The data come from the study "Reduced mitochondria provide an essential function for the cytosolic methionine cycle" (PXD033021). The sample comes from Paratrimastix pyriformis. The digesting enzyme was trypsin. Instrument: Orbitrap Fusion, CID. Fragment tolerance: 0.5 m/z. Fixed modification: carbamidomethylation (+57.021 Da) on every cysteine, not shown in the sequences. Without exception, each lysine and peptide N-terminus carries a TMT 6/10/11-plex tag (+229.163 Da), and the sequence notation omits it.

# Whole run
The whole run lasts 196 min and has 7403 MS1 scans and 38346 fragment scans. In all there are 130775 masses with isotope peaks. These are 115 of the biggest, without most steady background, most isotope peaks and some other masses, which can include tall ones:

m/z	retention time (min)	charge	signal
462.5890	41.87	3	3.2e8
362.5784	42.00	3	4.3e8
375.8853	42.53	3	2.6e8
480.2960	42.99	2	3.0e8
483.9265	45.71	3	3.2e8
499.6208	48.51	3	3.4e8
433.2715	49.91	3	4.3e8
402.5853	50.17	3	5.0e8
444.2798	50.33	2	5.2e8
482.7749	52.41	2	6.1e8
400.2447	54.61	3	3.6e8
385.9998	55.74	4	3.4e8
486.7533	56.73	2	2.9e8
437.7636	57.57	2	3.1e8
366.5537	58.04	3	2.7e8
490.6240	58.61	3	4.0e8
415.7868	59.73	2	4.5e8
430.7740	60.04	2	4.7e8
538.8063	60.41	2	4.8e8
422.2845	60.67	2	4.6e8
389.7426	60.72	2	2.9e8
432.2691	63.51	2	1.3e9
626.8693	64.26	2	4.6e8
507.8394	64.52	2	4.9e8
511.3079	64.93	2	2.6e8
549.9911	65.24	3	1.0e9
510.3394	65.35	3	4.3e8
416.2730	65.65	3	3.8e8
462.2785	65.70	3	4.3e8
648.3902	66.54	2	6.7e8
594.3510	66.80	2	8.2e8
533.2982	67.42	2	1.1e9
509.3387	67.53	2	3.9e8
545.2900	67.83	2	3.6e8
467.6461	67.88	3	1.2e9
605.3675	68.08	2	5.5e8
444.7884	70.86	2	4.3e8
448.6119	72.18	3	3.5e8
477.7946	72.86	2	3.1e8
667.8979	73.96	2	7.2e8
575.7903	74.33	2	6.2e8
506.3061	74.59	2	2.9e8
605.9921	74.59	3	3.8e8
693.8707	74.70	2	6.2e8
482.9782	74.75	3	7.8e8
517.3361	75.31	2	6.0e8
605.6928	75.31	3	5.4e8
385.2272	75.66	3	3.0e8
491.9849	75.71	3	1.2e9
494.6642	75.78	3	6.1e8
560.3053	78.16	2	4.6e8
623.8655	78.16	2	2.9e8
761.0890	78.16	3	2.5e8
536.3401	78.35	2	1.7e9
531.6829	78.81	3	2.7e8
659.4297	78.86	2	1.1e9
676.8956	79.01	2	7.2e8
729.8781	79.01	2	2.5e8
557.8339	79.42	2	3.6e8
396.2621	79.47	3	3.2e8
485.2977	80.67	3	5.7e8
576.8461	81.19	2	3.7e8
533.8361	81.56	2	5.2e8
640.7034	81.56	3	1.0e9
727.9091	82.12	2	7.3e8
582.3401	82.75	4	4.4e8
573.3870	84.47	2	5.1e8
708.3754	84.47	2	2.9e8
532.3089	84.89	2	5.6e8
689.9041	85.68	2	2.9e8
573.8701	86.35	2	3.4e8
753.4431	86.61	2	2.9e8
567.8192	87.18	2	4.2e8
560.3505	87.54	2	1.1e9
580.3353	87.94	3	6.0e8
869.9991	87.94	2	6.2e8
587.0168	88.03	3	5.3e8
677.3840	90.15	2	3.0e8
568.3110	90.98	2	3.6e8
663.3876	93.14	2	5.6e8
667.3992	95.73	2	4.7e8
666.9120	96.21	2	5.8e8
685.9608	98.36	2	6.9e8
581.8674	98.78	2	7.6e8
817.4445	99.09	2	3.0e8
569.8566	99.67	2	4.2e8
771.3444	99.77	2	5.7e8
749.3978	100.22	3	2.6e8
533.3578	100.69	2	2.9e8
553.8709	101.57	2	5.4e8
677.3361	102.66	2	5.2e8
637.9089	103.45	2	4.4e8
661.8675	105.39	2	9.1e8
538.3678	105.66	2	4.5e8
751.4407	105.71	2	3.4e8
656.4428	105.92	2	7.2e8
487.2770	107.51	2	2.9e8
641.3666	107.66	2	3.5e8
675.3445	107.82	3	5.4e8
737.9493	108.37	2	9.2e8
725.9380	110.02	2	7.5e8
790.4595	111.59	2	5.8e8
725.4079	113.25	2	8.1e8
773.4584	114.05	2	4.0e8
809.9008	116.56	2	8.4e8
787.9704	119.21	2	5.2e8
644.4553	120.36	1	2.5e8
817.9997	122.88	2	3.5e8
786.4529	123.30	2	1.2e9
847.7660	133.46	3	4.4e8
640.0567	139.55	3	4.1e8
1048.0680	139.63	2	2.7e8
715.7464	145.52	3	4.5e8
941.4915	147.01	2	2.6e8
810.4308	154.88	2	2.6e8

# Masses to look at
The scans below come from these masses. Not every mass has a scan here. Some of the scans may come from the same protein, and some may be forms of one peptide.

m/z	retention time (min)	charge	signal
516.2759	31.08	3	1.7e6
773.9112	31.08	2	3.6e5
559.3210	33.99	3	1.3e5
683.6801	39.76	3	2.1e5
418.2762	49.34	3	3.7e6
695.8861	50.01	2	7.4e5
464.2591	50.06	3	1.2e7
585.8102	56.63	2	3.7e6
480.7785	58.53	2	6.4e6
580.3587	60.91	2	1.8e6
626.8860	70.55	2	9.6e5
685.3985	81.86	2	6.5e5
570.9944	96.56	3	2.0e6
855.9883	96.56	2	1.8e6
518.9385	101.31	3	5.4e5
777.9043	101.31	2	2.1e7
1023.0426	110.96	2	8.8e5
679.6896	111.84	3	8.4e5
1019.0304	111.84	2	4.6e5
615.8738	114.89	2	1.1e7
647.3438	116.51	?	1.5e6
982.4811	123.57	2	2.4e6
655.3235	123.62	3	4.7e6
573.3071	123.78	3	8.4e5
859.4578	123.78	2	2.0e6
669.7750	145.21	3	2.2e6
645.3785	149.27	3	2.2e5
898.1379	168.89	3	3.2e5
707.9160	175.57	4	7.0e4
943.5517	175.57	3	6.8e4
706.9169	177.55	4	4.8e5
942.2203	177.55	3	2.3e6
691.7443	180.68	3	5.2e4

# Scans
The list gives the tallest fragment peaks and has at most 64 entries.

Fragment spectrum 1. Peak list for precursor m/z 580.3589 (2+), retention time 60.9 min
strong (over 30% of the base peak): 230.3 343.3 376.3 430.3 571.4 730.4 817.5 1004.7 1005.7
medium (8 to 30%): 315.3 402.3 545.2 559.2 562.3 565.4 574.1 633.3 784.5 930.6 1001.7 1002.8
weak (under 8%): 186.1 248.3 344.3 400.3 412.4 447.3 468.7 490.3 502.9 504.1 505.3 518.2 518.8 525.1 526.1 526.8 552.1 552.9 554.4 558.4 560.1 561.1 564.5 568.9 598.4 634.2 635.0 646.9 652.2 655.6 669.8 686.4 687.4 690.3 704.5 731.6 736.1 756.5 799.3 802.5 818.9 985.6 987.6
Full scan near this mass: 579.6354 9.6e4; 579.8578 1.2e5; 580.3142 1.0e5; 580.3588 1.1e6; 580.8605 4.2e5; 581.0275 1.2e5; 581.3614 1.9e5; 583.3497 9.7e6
Proposed peptides:
1. LSPAGEK, high
Protein: RNA-binding protein 34 (PAPYR_7736, A0ABQ8UFL6)
Peak identities: 315.3 is a1; 343.3 is b1; 376.3 is y1; 402.3 is a2; 412.4 is b2-H2O; 430.3 is b2; 505.3 is y2; 545.2 is y3-NH3; 562.3 is y3; 571.4 is precursor-H2O²⁺; 598.4 is b4; 633.3 is y4; 634.2 is y4 iso1; 730.4 is y5; 731.6 is y5 iso1; 784.5 is b6; 817.5 is y6

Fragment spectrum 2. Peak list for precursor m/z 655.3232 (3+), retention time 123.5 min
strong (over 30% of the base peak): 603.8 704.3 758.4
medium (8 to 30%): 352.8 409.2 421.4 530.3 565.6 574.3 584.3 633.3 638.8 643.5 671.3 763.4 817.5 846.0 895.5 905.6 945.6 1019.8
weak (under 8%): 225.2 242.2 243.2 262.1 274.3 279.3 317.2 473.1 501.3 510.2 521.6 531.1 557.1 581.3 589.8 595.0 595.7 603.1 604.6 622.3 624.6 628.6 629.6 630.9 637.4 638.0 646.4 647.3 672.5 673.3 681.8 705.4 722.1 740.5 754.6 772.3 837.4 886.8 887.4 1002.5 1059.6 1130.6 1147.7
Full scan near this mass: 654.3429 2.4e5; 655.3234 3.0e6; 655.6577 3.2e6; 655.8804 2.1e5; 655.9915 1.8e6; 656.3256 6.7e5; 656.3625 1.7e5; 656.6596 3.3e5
Proposed peptides:
1. CNEALQNFSSYFVR, very high
Protein: AMP-activated protein kinase glycogen-binding domain-containing protein (PAPYR_6562, A0ABQ8UGH8)
Peak identities: 274.3 is y2; 352.8 is b4²⁺; 409.2 is b5²⁺; 421.4 is y3; 510.2 is y8²⁺; 530.3 is b7²⁺; 565.6 is y9-H2O²⁺; 574.3 is y9²⁺; 584.3 is y4; 603.8 is b8²⁺; 630.9 is y10²⁺; 633.3 is b3; 671.3 is y5; 704.3 is b4; 705.4 is b4 iso1; 740.5 is y6-H2O; 758.4 is y6; 763.4 is b11-H2O²⁺; 817.5 is b5; 846.0 is b12²⁺; 895.5 is b13²⁺; 905.6 is y7; 945.6 is b6; 1019.8 is y8; 1059.6 is b7; 1147.7 is y9

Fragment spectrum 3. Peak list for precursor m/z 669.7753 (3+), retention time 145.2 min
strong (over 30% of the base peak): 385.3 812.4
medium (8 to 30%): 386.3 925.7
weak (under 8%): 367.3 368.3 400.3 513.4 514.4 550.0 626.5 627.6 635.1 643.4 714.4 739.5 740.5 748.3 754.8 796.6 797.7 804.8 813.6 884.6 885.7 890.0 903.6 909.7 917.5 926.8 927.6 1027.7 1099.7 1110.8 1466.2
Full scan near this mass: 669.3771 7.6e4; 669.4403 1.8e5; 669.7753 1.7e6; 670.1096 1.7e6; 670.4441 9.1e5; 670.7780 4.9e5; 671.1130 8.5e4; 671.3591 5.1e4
Proposed peptides:
1. GLILLGIAGIKDPLR, very high
Protein: Ion-transporting P-type ATPase (PAPYR_5948, A0ABQ8UIY2)
Peak identities: 385.3 is y3; 386.3 is y3 iso1; 400.3 is b2; 513.4 is b3; 626.5 is b4; 627.6 is b4 iso1; 748.3 is y12²⁺; 754.8 is b11²⁺; 796.6 is b6; 797.7 is b6 iso1; 804.8 is y13²⁺; 812.4 is b12²⁺; 909.7 is b7; 917.5 is b14²⁺; 1027.7 is y7

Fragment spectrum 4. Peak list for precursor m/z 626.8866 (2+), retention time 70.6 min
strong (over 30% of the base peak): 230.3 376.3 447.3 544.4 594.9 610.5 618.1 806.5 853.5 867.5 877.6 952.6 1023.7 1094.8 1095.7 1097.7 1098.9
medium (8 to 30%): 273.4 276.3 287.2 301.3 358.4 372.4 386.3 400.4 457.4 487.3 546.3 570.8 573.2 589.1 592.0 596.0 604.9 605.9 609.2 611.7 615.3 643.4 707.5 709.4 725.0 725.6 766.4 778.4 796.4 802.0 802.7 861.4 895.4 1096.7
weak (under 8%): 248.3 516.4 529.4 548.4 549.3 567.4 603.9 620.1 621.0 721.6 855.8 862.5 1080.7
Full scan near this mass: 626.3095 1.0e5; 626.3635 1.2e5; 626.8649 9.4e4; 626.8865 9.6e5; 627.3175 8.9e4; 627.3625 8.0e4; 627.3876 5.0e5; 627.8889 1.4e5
Proposed peptides:
1. AVGSYVAK, very high
Protein: ZFYVE26-like TPR repeats domain-containing protein (PAPYR_4947, A0ABQ8UIU8)
Peak identities: 273.4 is a1; 301.3 is b1; 358.4 is y1-H2O; 372.4 is a2; 376.3 is y1; 400.4 is b2; 447.3 is y2; 457.4 is b3; 516.4 is a4; 529.4 is y3-NH3; 544.4 is b4; 546.3 is y3; 618.1 is precursor-H2O²⁺; 707.5 is b5; 709.4 is y4; 796.4 is y5; 806.5 is b6; 853.5 is y6; 877.6 is b7; 952.6 is y7

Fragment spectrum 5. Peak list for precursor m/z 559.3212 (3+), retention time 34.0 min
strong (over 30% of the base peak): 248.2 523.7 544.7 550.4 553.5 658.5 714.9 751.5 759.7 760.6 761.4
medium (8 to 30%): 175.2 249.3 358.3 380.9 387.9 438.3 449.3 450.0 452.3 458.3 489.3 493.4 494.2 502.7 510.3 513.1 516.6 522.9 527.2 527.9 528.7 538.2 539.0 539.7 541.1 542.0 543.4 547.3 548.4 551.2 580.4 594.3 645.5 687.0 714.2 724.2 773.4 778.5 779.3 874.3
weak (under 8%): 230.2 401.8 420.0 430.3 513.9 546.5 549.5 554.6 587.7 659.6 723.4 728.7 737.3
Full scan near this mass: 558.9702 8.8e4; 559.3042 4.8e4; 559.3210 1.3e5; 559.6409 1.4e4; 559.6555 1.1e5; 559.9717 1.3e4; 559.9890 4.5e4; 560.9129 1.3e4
Proposed peptides:
1. KQSTQGVQGER, very high
Protein: Reticulon-like protein (PAPYR_1995, A0ABQ8UQI9)
Peak identities: 175.2 is y1; 358.3 is b2²⁺; 401.8 is b3²⁺; 452.3 is b4²⁺; 489.3 is y4; 516.6 is b5²⁺; 544.7 is b6²⁺; 553.5 is precursor-H2O³⁺; 587.7 is b1; 594.3 is b7²⁺; 645.5 is y6; 658.5 is b8²⁺; 687.0 is b9²⁺; 751.5 is b10²⁺; 773.4 is y7; 874.3 is y8

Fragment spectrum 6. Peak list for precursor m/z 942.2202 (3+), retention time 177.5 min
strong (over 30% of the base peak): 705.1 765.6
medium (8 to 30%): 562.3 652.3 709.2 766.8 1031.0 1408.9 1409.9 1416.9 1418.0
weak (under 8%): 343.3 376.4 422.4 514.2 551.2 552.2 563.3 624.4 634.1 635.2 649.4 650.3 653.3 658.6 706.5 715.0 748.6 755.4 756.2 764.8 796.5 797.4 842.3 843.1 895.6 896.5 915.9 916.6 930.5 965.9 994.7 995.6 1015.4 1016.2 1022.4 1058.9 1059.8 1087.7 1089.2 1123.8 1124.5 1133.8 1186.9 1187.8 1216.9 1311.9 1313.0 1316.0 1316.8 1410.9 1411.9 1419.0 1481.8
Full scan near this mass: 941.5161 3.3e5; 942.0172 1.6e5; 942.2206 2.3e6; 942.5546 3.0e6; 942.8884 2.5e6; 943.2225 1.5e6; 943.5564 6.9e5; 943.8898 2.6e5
Proposed peptides:
1. LPVILPPVQETPPGYVVFSWK, very high
Protein: AMP-activated protein kinase glycogen-binding domain-containing protein (PAPYR_6562, A0ABQ8UGH8)
Peak identities: 343.3 is b1; 376.4 is y1; 422.4 is b2-H2O; 562.3 is y2; 563.3 is y2 iso1; 652.3 is b4; 653.3 is b4 iso1; 658.6 is b10²⁺; 705.1 is y10²⁺; 709.2 is b11²⁺; 765.6 is b5; 766.8 is b5 iso1; 796.5 is y4; 797.4 is y4 iso1; 895.6 is y5; 896.5 is y5 iso1; 994.7 is y6; 995.6 is y6 iso1; 1031.0 is y16²⁺; 1058.9 is b8; 1059.8 is b8 iso1; 1186.9 is b9; 1311.9 is y9; 1316.0 is b10; 1316.8 is b10 iso1; 1408.9 is y10; 1409.9 is y10 iso1; 1416.9 is b11; 1418.0 is b11 iso1

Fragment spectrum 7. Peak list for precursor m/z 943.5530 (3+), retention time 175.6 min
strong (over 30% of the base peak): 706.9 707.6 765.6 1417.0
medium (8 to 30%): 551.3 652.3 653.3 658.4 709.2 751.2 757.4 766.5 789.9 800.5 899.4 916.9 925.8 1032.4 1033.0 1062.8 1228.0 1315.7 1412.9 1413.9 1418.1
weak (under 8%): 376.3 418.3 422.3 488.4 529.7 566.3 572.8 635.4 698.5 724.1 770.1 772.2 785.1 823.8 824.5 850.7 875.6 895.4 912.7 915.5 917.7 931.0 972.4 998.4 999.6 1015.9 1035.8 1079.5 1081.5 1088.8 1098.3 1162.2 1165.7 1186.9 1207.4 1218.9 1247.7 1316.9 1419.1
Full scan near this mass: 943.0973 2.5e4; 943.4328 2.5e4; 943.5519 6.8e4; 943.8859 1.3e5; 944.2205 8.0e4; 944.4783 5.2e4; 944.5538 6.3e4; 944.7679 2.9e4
Against scan 6, the neutral mass is about 4.00 Da heavier. Shared peaks include that scan's b4, b5, b11, b11²⁺ and y1. Shifted by that mass: that scan's y2 to 566.3, y4 to 800.5, y5 to 899.4, y6 to 998.4, y10 to 1412.9.
Proposed peptides:
1. LPVILPPVQETPPGYVVFSW[Trp->Kynurenin]K, high
Protein: AMP-activated protein kinase glycogen-binding domain-containing protein (PAPYR_6562, A0ABQ8UGH8)
Peak identities: 376.3 is y1; 422.3 is b2-H2O; 566.3 is y2; 652.3 is b4; 658.4 is b10²⁺ or y9²⁺; 706.9 is y10²⁺; 709.2 is b11²⁺; 757.4 is y11²⁺ or b12²⁺; 765.6 is b5; 766.5 is b5 iso1; 800.5 is y4; 899.4 is y5; 998.4 is y6; 999.6 is y6 iso1; 1032.4 is y16²⁺; 1088.8 is b18²⁺; 1315.7 is y9 or b10; 1412.9 is y10; 1413.9 is y10 iso1; 1417.0 is b11; 1418.1 is b11 iso1

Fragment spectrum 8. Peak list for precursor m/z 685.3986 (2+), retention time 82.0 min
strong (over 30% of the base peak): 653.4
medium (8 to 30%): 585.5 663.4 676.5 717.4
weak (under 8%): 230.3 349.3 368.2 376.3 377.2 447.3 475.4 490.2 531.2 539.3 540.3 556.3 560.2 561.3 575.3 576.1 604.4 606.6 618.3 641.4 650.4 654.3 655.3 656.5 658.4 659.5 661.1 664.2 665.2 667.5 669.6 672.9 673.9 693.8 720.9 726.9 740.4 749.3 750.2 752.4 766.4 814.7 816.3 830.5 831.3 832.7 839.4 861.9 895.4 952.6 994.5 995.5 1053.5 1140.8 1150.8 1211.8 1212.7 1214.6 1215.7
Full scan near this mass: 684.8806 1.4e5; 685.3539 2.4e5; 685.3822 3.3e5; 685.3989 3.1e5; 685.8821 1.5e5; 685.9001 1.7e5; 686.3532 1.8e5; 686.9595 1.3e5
Proposed peptides:
1. STIVTTYVTR, moderate
Protein: Cation channel sperm-associated protein subunit gamma (PAPYR_3365, A0ABQ8UQN5), if the peptide is right
Peak identities: 531.2 is b3; 676.5 is precursor-H2O²⁺; 740.4 is y6; 839.4 is y7; 952.6 is y8; 1053.5 is y9

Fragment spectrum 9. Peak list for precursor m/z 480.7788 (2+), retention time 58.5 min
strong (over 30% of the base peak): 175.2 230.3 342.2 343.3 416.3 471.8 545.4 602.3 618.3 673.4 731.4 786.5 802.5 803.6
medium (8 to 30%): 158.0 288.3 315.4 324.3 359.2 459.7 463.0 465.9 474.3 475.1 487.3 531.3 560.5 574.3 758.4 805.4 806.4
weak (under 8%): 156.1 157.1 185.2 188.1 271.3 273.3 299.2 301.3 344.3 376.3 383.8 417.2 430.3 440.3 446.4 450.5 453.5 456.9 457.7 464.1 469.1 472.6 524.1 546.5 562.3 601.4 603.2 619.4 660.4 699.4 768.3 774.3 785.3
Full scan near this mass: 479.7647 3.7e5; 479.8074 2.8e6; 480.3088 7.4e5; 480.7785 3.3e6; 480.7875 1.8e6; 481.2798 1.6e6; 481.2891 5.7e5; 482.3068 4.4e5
Proposed peptides:
1. LMGAPSR, high
Protein: Ion-transporting P-type ATPase (PAPYR_5948, A0ABQ8UIY2)
Peak identities: 158.0 is y1-NH3; 175.2 is y1; 315.4 is a1; 359.2 is y3; 430.3 is y4; 446.4 is a2; 471.8 is precursor-H2O²⁺; 474.3 is b2; 475.1 is b2 iso1; 487.3 is y5; 531.3 is b3; 602.3 is b4; 603.2 is b4 iso1; 618.3 is y6; 619.4 is y6 iso1; 699.4 is b5; 786.5 is b6

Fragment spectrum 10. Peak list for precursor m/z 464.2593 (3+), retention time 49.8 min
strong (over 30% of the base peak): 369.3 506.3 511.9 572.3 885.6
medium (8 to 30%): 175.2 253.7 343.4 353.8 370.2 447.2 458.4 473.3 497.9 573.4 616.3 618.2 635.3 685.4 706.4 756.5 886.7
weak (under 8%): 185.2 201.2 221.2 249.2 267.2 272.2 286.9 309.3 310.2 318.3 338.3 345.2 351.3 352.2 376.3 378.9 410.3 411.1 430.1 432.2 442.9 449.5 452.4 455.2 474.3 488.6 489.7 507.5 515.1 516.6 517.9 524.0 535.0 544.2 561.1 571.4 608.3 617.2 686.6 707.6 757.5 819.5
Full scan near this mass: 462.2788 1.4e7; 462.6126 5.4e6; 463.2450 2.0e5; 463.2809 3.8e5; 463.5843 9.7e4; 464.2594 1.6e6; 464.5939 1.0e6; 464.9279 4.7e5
Proposed peptides:
1. DQVLAEHPPR, very high
Protein: AMP-activated protein kinase glycogen-binding domain-containing protein (PAPYR_6562, A0ABQ8UGH8)
Peak identities: 175.2 is y1; 253.7 is y4²⁺; 272.2 is y2; 318.3 is y5²⁺; 343.4 is b4²⁺; 345.2 is b1; 351.3 is y3-H2O; 353.8 is y6²⁺; 369.3 is y3; 370.2 is y3 iso1; 410.3 is y7²⁺; 458.4 is precursor-H2O³⁺; 473.3 is b2; 474.3 is b2 iso1; 506.3 is y4; 511.9 is b7²⁺; 572.3 is b3; 573.4 is b3 iso1; 635.3 is y5; 685.4 is b4; 686.6 is b4 iso1; 706.4 is y6; 707.6 is y6 iso1; 756.5 is b5; 757.5 is b5 iso1; 819.5 is y7; 885.6 is b6; 886.7 is b6 iso1

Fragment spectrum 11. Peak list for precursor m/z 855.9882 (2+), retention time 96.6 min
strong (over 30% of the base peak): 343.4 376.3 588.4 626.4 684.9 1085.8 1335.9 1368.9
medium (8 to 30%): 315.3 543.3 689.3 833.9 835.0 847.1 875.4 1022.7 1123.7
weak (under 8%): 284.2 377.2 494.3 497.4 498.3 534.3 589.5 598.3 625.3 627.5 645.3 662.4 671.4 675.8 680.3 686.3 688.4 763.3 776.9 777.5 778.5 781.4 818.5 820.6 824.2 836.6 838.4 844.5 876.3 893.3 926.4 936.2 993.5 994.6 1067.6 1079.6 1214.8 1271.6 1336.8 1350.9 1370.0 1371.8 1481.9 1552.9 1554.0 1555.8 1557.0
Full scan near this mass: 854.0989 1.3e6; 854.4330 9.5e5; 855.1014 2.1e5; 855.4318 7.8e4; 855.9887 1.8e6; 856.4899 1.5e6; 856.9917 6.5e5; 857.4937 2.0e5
Proposed peptides:
1. LPGEPLGETPDK, very high
Protein: DUF218 domain (PAPYR_1588, A0ABQ8URY1)
Peak identities: 315.3 is a1; 343.4 is b1; 376.3 is y1; 377.2 is y1 iso1; 497.4 is b3; 543.3 is y8²⁺; 588.4 is y3; 589.5 is y3 iso1; 626.4 is b4; 627.5 is b4 iso1; 671.4 is y4-H2O; 684.9 is y11²⁺; 689.3 is y4; 836.6 is b6; 847.1 is precursor-H2O²⁺; 875.4 is y6; 876.3 is y6 iso1; 1022.7 is b8; 1067.6 is y8-H2O; 1085.8 is y8; 1123.7 is b9; 1214.8 is y9; 1271.6 is y10; 1335.9 is b11; 1336.8 is b11 iso1; 1350.9 is y11-H2O; 1368.9 is y11; 1370.0 is y11 iso1

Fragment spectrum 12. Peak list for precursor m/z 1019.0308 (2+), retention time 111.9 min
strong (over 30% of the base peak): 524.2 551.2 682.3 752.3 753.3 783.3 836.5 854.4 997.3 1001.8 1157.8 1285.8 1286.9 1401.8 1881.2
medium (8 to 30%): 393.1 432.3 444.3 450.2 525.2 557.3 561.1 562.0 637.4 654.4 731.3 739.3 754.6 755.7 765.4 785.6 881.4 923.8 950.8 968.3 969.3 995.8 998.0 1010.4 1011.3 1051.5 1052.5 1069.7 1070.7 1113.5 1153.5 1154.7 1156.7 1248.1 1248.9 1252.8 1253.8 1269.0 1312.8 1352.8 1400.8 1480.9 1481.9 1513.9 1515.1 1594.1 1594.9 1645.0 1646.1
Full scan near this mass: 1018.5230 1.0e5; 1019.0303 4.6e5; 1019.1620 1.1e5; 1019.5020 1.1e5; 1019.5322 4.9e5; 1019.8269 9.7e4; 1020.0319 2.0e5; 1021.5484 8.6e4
Proposed peptides:
1. YMIDESGQVVEITPAR, very high
Protein: Ion-transporting P-type ATPase (PAPYR_5948, A0ABQ8UIY2)
Peak identities: 393.1 is b1; 444.3 is y4; 524.2 is b2; 557.3 is y5; 637.4 is b3; 752.3 is b4; 753.3 is b4 iso1; 881.4 is b5; 968.3 is b6; 1069.7 is y10; 1070.7 is y10 iso1; 1153.5 is b8; 1156.7 is y11; 1285.8 is y12; 1513.9 is y14

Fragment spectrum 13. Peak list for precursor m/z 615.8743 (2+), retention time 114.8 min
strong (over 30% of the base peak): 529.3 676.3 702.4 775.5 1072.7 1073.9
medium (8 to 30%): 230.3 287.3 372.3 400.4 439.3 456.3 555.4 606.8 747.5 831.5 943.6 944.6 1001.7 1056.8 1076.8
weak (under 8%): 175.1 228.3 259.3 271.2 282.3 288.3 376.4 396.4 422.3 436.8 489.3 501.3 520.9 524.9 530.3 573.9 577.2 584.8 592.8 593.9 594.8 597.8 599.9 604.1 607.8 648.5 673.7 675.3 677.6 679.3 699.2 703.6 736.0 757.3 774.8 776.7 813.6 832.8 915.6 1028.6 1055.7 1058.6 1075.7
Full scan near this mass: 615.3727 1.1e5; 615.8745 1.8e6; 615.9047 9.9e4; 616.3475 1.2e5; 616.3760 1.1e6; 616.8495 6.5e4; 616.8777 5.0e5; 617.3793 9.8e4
Proposed peptides:
1. GLEFVPALR, very high
Protein: Ion-transporting P-type ATPase (PAPYR_5948, A0ABQ8UIY2)
Peak identities: 175.1 is y1; 259.3 is a1; 271.2 is y2-NH3; 287.3 is b1; 288.3 is y2; 372.3 is a2; 400.4 is b2; 439.3 is y4-NH3; 456.3 is y4; 501.3 is a3; 529.3 is b3; 530.3 is b3 iso1; 555.4 is y5; 606.8 is precursor-H2O²⁺; 648.5 is a4; 676.3 is b4; 702.4 is y6; 747.5 is a5; 775.5 is b5; 813.6 is y7-H2O; 831.5 is y7; 943.6 is b7; 944.6 is y8; 1028.6 is a8; 1056.8 is b8

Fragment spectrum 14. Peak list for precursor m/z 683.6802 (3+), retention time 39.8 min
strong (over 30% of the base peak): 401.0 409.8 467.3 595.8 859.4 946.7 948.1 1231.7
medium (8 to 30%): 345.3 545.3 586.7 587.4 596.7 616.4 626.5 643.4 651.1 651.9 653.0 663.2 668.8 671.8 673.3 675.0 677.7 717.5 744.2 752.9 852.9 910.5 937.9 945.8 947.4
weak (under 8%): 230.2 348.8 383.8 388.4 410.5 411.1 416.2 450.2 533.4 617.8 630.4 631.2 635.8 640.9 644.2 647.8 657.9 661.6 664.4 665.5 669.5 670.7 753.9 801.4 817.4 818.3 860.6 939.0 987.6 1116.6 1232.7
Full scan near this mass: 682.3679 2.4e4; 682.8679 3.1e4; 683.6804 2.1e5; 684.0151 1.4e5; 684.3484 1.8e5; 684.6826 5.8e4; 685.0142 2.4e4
Proposed peptides:
1. DAEAGADQEDQGTKR, very high
Protein: RNA-binding protein 34 (PAPYR_7736, A0ABQ8UFL6)
Peak identities: 345.3 is b1; 388.4 is a2; 409.8 is y5²⁺; 416.2 is b2; 467.3 is y6²⁺; 545.3 is b3; 595.8 is y8²⁺; 673.3 is b5; 677.7 is precursor-H2O³⁺; 717.5 is y11²⁺; 744.2 is y12-H2O²⁺ or b6; 752.9 is y12²⁺; 817.4 is y13²⁺; 852.9 is y14²⁺; 859.4 is b7; 937.9 is b14²⁺; 987.6 is b8; 1116.6 is b9; 1231.7 is b10; 1232.7 is b10 iso1

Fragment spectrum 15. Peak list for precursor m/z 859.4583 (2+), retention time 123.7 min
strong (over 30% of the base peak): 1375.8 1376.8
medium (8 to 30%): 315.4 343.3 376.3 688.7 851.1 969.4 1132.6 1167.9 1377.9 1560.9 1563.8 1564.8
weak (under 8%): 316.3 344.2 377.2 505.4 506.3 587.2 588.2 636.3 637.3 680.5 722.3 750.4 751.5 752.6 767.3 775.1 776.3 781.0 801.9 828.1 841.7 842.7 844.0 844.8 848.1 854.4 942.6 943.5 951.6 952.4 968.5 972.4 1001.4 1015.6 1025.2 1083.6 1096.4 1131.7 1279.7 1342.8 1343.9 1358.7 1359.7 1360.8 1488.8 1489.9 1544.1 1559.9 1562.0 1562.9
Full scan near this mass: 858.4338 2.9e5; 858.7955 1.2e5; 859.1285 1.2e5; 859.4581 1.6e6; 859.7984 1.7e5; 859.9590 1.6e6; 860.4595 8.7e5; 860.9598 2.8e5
Proposed peptides:
1. LPFYNSMMEK, very high
Protein: Reticulon-like protein (PAPYR_1995, A0ABQ8UQI9)
Peak identities: 315.4 is a1; 343.3 is b1; 376.3 is y1; 377.2 is y1 iso1; 505.4 is y2; 506.3 is y2 iso1; 688.7 is y9²⁺; 767.3 is y4; 968.5 is y6; 1131.7 is y7; 1342.8 is b9; 1358.7 is y9-NH3; 1359.7 is y9-NH3 iso1; 1375.8 is y9

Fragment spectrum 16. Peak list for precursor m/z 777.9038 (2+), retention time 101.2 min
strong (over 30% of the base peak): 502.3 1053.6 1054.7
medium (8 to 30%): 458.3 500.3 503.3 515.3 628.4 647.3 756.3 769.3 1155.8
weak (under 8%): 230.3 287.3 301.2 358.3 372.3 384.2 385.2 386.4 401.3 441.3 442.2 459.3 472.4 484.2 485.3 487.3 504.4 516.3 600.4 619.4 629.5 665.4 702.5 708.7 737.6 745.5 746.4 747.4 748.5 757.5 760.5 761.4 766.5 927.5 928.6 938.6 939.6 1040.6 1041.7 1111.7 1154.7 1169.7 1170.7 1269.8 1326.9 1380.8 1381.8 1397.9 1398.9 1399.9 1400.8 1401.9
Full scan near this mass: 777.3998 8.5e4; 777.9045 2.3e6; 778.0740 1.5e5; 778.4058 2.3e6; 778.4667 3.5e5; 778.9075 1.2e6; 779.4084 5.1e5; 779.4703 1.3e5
Proposed peptides:
1. GVEIFYDTPER, very high
Protein: AMP-activated protein kinase glycogen-binding domain-containing protein (PAPYR_6562, A0ABQ8UGH8)
Peak identities: 287.3 is b1; 358.3 is a2; 384.2 is y3-NH3; 386.4 is b2; 401.3 is y3; 484.2 is y4-H2O; 485.3 is y4-NH3; 487.3 is a3; 502.3 is y4; 503.3 is y4 iso1; 515.3 is b3; 516.3 is b3 iso1; 628.4 is b4; 629.5 is b4 iso1; 927.5 is y7; 938.6 is b6; 1040.6 is y8; 1053.6 is b7; 1154.7 is b8

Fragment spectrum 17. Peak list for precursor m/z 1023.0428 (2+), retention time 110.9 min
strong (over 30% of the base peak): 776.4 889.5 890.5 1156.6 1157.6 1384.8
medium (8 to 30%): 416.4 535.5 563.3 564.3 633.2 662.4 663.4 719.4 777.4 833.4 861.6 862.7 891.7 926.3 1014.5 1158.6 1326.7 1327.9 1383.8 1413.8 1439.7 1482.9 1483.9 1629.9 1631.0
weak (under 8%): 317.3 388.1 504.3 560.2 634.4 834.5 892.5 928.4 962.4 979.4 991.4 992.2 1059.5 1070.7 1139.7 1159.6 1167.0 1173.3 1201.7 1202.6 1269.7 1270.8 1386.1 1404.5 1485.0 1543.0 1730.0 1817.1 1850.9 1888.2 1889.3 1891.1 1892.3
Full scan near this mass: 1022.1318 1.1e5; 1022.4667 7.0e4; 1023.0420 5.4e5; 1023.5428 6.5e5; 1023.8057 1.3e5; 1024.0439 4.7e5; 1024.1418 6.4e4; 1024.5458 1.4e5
Proposed peptides:
1. SVFVGGLPPEAEEETVR, very high
Protein: RNA-binding protein 34 (PAPYR_7736, A0ABQ8UFL6)
Peak identities: 317.3 is b1; 388.1 is a2; 416.4 is b2; 504.3 is y4; 535.5 is a3; 563.3 is b3; 564.3 is b3 iso1; 633.2 is y5; 662.4 is b4; 663.4 is b4 iso1; 719.4 is b5; 776.4 is b6; 777.4 is b6 iso1; 833.4 is y7; 834.5 is y7 iso1; 861.6 is a7; 889.5 is b7; 962.4 is y8; 1059.5 is y9; 1139.7 is y10-NH3; 1156.6 is y10; 1157.6 is y10 iso1; 1269.7 is y11; 1326.7 is y12; 1327.9 is y12 iso1; 1383.8 is y13; 1384.8 is a12; 1482.9 is y14; 1629.9 is y15

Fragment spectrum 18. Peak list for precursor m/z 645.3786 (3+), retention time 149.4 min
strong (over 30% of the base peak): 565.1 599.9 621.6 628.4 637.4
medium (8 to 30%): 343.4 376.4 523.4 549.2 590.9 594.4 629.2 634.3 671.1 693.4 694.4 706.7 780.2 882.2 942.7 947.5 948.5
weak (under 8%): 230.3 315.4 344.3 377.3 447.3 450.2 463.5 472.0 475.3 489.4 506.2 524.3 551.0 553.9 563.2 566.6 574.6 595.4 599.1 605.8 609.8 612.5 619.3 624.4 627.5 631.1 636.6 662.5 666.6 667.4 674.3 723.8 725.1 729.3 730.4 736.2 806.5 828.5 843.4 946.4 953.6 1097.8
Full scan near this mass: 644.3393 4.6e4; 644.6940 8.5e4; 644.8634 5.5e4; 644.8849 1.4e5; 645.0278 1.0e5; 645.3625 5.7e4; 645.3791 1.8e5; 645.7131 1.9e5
Proposed peptides:
1. TDVALVNWIVAM[Oxidation]K, high
Protein: Ion-transporting P-type ATPase (PAPYR_5948, A0ABQ8UIY2)
Peak identities: 376.4 is y1; 377.3 is y1 iso1; 472.0 is b7²⁺; 523.4 is y2; 524.3 is y2 iso1; 553.9 is y7²⁺; 565.1 is b8²⁺; 594.4 is y3; 595.4 is y3 iso1; 621.6 is b9²⁺; 671.1 is b10²⁺; 693.4 is y4; 694.4 is y4 iso1; 706.7 is b11²⁺; 780.2 is b12²⁺; 806.5 is y5; 828.5 is b6; 942.7 is b7

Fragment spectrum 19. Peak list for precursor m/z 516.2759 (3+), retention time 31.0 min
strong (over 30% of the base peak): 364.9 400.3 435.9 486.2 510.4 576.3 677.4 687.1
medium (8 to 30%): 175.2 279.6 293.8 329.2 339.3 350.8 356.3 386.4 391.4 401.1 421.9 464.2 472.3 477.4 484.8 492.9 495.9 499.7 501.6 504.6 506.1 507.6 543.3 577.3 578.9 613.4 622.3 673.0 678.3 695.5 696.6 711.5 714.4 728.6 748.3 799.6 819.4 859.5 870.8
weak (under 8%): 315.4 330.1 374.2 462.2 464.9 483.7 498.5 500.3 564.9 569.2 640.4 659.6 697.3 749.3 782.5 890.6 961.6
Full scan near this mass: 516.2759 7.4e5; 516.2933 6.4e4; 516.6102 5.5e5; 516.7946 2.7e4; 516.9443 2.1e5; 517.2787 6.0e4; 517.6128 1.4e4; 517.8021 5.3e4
Proposed peptides:
1. RAEAAAATGGASER, very high
Protein: RNA-binding protein 34 (PAPYR_7736, A0ABQ8UFL6)
Peak identities: 175.2 is y1; 293.8 is b3²⁺; 329.2 is b4²⁺; 339.3 is y7²⁺; 364.9 is b5²⁺; 374.2 is y3-NH3; 386.4 is b1; 400.3 is b6²⁺; 435.9 is b7²⁺; 462.2 is y4; 477.4 is b8-H2O²⁺; 486.2 is b8²⁺; 506.1 is b9-H2O²⁺; 510.4 is precursor-H2O³⁺; 543.3 is b10²⁺; 576.3 is y6; 577.3 is y6 iso1; 578.9 is b11²⁺; 613.4 is b12-H2O²⁺; 622.3 is b12²⁺; 640.4 is b4-NH3; 677.4 is y7; 678.3 is y7 iso1; 687.1 is b13²⁺; 711.5 is b5-NH3; 728.6 is b5; 748.3 is y8; 749.3 is y8 iso1; 782.5 is b6-NH3; 799.6 is b6; 819.4 is y9; 870.8 is b7; 890.6 is y10; 961.6 is y11

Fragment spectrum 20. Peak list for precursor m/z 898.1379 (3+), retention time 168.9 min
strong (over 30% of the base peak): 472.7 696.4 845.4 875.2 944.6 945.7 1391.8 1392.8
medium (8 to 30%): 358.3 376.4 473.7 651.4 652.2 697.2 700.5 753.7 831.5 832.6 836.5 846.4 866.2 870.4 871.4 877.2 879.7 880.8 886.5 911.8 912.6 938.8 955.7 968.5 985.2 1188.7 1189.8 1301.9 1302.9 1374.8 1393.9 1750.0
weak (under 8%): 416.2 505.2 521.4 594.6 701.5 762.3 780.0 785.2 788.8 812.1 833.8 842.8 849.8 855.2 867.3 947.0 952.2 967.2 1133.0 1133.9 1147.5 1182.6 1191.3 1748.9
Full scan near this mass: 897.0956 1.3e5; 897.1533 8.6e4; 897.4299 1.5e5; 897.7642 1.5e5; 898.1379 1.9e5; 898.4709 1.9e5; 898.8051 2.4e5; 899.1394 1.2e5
Proposed peptides:
1. SIAAQMIPFLPFYNSMM[Oxidation]EK, high
2. SIAAQMIPFLPFYNSM[Oxidation]MEK, very low
Protein: Reticulon-like protein (PAPYR_1995, A0ABQ8UQI9)
Peak identities (best match): 358.3 is y1-H2O; 376.4 is y1; 521.4 is b8²⁺; 651.4 is b10²⁺; 696.4 is y9²⁺; 700.5 is b5; 701.5 is b5 iso1; 831.5 is b6; 832.6 is b6 iso1; 855.2 is b13²⁺; 866.2 is y12-H2O²⁺; 870.4 is y5; 875.2 is y12²⁺; 944.6 is b7; 945.7 is b7 iso1; 955.7 is b15²⁺; 1147.5 is y7; 1188.7 is b9 or y18²⁺; 1301.9 is b10; 1302.9 is b10 iso1; 1391.8 is y9; 1392.8 is y9 iso1; 1748.9 is y12; 1750.0 is y12 iso1

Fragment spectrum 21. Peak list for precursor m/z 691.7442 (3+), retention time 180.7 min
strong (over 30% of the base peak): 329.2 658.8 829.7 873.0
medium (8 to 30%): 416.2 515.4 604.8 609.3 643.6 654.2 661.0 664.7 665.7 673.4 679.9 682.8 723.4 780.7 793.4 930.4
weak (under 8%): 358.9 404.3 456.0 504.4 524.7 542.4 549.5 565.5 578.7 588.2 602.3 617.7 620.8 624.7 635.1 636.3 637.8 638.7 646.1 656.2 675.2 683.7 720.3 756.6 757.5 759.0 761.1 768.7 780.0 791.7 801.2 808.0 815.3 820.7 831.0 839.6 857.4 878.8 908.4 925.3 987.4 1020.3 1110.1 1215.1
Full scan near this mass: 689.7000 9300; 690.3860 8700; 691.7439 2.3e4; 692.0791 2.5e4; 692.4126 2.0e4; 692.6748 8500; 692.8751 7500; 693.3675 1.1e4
Proposed peptides:
1. ISVLGEIYLVELVSGPR, high
Protein: Uncharacterized protein (PAPYR_3386, A0ABQ8UPI9)
Peak identities: 329.2 is y3; 416.2 is y4; 515.4 is y5; 609.3 is b9²⁺; 658.8 is b10²⁺; 723.4 is b11²⁺; 757.5 is y7; 780.0 is b12²⁺; 829.7 is b13²⁺; 873.0 is b14²⁺

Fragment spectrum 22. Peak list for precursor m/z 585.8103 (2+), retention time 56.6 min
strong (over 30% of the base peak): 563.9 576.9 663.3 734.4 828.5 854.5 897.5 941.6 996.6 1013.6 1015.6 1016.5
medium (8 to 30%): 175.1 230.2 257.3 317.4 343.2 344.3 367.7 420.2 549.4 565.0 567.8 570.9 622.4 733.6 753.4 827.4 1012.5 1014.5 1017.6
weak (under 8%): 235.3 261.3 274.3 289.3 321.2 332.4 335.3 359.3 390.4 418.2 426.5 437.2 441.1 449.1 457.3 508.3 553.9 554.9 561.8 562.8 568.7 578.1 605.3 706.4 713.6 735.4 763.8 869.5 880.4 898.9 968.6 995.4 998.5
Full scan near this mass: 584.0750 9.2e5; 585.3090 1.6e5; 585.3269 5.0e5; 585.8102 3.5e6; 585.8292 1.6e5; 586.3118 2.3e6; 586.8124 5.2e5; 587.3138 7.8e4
Proposed peptides:
1. STMNAYVR, very high
Protein: RNA-binding protein 34 (PAPYR_7736, A0ABQ8UFL6)
Peak identities: 175.1 is y1; 257.3 is y2-NH3; 274.3 is y2; 289.3 is a1; 317.4 is b1; 390.4 is a2; 418.2 is b2; 420.2 is y3-NH3; 437.2 is y3; 508.3 is y4; 549.4 is b3; 576.9 is precursor-H2O²⁺; 605.3 is y5-NH3; 622.4 is y5; 663.3 is b4; 706.4 is a5; 734.4 is b5; 753.4 is y6; 854.5 is y7; 869.5 is a6; 880.4 is b6-NH3; 897.5 is b6; 968.6 is a7; 996.6 is b7

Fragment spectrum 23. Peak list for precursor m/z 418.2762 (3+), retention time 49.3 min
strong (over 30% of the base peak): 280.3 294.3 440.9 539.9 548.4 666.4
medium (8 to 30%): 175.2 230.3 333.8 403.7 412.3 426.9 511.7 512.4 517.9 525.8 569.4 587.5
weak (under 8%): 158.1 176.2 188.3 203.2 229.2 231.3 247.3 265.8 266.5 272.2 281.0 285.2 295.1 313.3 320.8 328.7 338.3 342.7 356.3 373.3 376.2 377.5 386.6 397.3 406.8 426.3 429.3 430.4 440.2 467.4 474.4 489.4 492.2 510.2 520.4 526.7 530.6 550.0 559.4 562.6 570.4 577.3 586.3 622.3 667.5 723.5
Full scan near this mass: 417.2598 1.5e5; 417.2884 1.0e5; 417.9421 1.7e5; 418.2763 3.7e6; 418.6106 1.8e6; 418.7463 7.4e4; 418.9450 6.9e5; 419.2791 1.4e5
Proposed peptides:
1. KPPVPTR, high
Protein: Flagellar associated protein (PAPYR_10843, A0ABQ8U541)
Peak identities: 175.2 is y1; 285.2 is y5²⁺; 294.3 is b1²⁺; 333.8 is y6²⁺; 356.3 is y3-NH3; 373.3 is y3; 412.3 is precursor-H2O³⁺; 440.9 is b4²⁺; 539.9 is b6²⁺; 569.4 is y5; 570.4 is y5 iso1; 587.5 is b1; 666.4 is y6

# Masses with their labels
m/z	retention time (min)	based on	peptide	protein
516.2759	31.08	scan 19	RAEAAAATGGASER	RNA-binding protein 34 (A0ABQ8UFL6)
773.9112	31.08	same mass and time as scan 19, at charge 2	RAEAAAATGGASER	RNA-binding protein 34 (A0ABQ8UFL6)
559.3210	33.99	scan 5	KQSTQGVQGER	Reticulon-like protein (A0ABQ8UQI9)
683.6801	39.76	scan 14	DAEAGADQEDQGTKR	RNA-binding protein 34 (A0ABQ8UFL6)
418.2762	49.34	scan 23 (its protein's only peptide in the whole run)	KPPVPTR	Flagellar associated protein (A0ABQ8U541) (rests on one peptide)
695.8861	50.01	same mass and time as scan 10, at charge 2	DQVLAEHPPR	AMP-activated protein kinase glycogen-binding domain-containing protein (A0ABQ8UGH8)
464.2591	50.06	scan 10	DQVLAEHPPR	AMP-activated protein kinase glycogen-binding domain-containing protein (A0ABQ8UGH8)
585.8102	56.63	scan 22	STMNAYVR	RNA-binding protein 34 (A0ABQ8UFL6)
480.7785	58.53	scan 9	LMGAPSR	Ion-transporting P-type ATPase (A0ABQ8UIY2)
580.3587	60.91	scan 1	LSPAGEK	RNA-binding protein 34 (A0ABQ8UFL6)
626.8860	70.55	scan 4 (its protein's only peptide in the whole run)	AVGSYVAK	ZFYVE26-like TPR repeats domain-containing protein (A0ABQ8UIU8) (rests on one peptide)
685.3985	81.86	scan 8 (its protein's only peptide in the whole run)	STIVTTYVTR (uncertain)	Cation channel sperm-associated protein subunit gamma (A0ABQ8UQN5), if the peptide is right (rests on one peptide)
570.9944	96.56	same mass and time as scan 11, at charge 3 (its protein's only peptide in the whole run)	LPGEPLGETPDK	DUF218 domain (A0ABQ8URY1) (rests on one peptide)
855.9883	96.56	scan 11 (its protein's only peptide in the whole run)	LPGEPLGETPDK	DUF218 domain (A0ABQ8URY1) (rests on one peptide)
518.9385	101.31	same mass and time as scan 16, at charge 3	GVEIFYDTPER	AMP-activated protein kinase glycogen-binding domain-containing protein (A0ABQ8UGH8)
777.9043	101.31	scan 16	GVEIFYDTPER	AMP-activated protein kinase glycogen-binding domain-containing protein (A0ABQ8UGH8)
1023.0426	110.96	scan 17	SVFVGGLPPEAEEETVR	RNA-binding protein 34 (A0ABQ8UFL6)
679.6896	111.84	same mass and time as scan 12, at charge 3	YMIDESGQVVEITPAR	Ion-transporting P-type ATPase (A0ABQ8UIY2)
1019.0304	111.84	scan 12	YMIDESGQVVEITPAR	Ion-transporting P-type ATPase (A0ABQ8UIY2)
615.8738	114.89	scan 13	GLEFVPALR	Ion-transporting P-type ATPase (A0ABQ8UIY2)
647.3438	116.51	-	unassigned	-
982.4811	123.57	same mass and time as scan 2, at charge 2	CNEALQNFSSYFVR	AMP-activated protein kinase glycogen-binding domain-containing protein (A0ABQ8UGH8)
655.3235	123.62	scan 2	CNEALQNFSSYFVR	AMP-activated protein kinase glycogen-binding domain-containing protein (A0ABQ8UGH8)
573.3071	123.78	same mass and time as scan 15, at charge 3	LPFYNSMMEK	Reticulon-like protein (A0ABQ8UQI9)
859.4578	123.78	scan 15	LPFYNSMMEK	Reticulon-like protein (A0ABQ8UQI9)
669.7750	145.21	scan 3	GLILLGIAGIKDPLR	Ion-transporting P-type ATPase (A0ABQ8UIY2)
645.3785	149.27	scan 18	TDVALVNWIVAM[Oxidation]K	Ion-transporting P-type ATPase (A0ABQ8UIY2)
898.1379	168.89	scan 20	SIAAQMIPFLPFYNSMM[Oxidation]EK (site uncertain)	Reticulon-like protein (A0ABQ8UQI9)
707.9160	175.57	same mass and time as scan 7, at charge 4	LPVILPPVQETPPGYVVFSW[Trp->Kynurenin]K	AMP-activated protein kinase glycogen-binding domain-containing protein (A0ABQ8UGH8)
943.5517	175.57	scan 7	LPVILPPVQETPPGYVVFSW[Trp->Kynurenin]K	AMP-activated protein kinase glycogen-binding domain-containing protein (A0ABQ8UGH8)
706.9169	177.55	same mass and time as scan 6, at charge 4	LPVILPPVQETPPGYVVFSWK	AMP-activated protein kinase glycogen-binding domain-containing protein (A0ABQ8UGH8)
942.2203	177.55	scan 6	LPVILPPVQETPPGYVVFSWK	AMP-activated protein kinase glycogen-binding domain-containing protein (A0ABQ8UGH8)
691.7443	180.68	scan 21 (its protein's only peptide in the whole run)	ISVLGEIYLVELVSGPR	Uncharacterized protein (A0ABQ8UPI9) (rests on one peptide)

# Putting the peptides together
- Scans 1, 14, 17, 19 and 22: 5 peptides of RNA-binding protein 34 (PAPYR_7736, A0ABQ8UFL6). These scans cover residues 109-116, 146-152, 159-175, 248-261 and 297-311 of its 463 residues.
- Scans 2, 6, 7, 10 and 16: 4 peptides of AMP-activated protein kinase glycogen-binding domain-containing protein (PAPYR_6562, A0ABQ8UGH8). These scans cover residues 34-58, 111-120 and 151-171 of its 301 residues.
- Scans 3, 9, 12, 13 and 18: 5 peptides of Ion-transporting P-type ATPase (PAPYR_5948, A0ABQ8UIY2). These scans cover residues 27-33, 534-555, 600-615 and 710-724 of its 1211 residues.
- Scans 5, 15 and 20: 3 peptides of Reticulon-like protein (PAPYR_1995, A0ABQ8UQI9). These scans cover residues 123-133 and 143-161 of its 271 residues.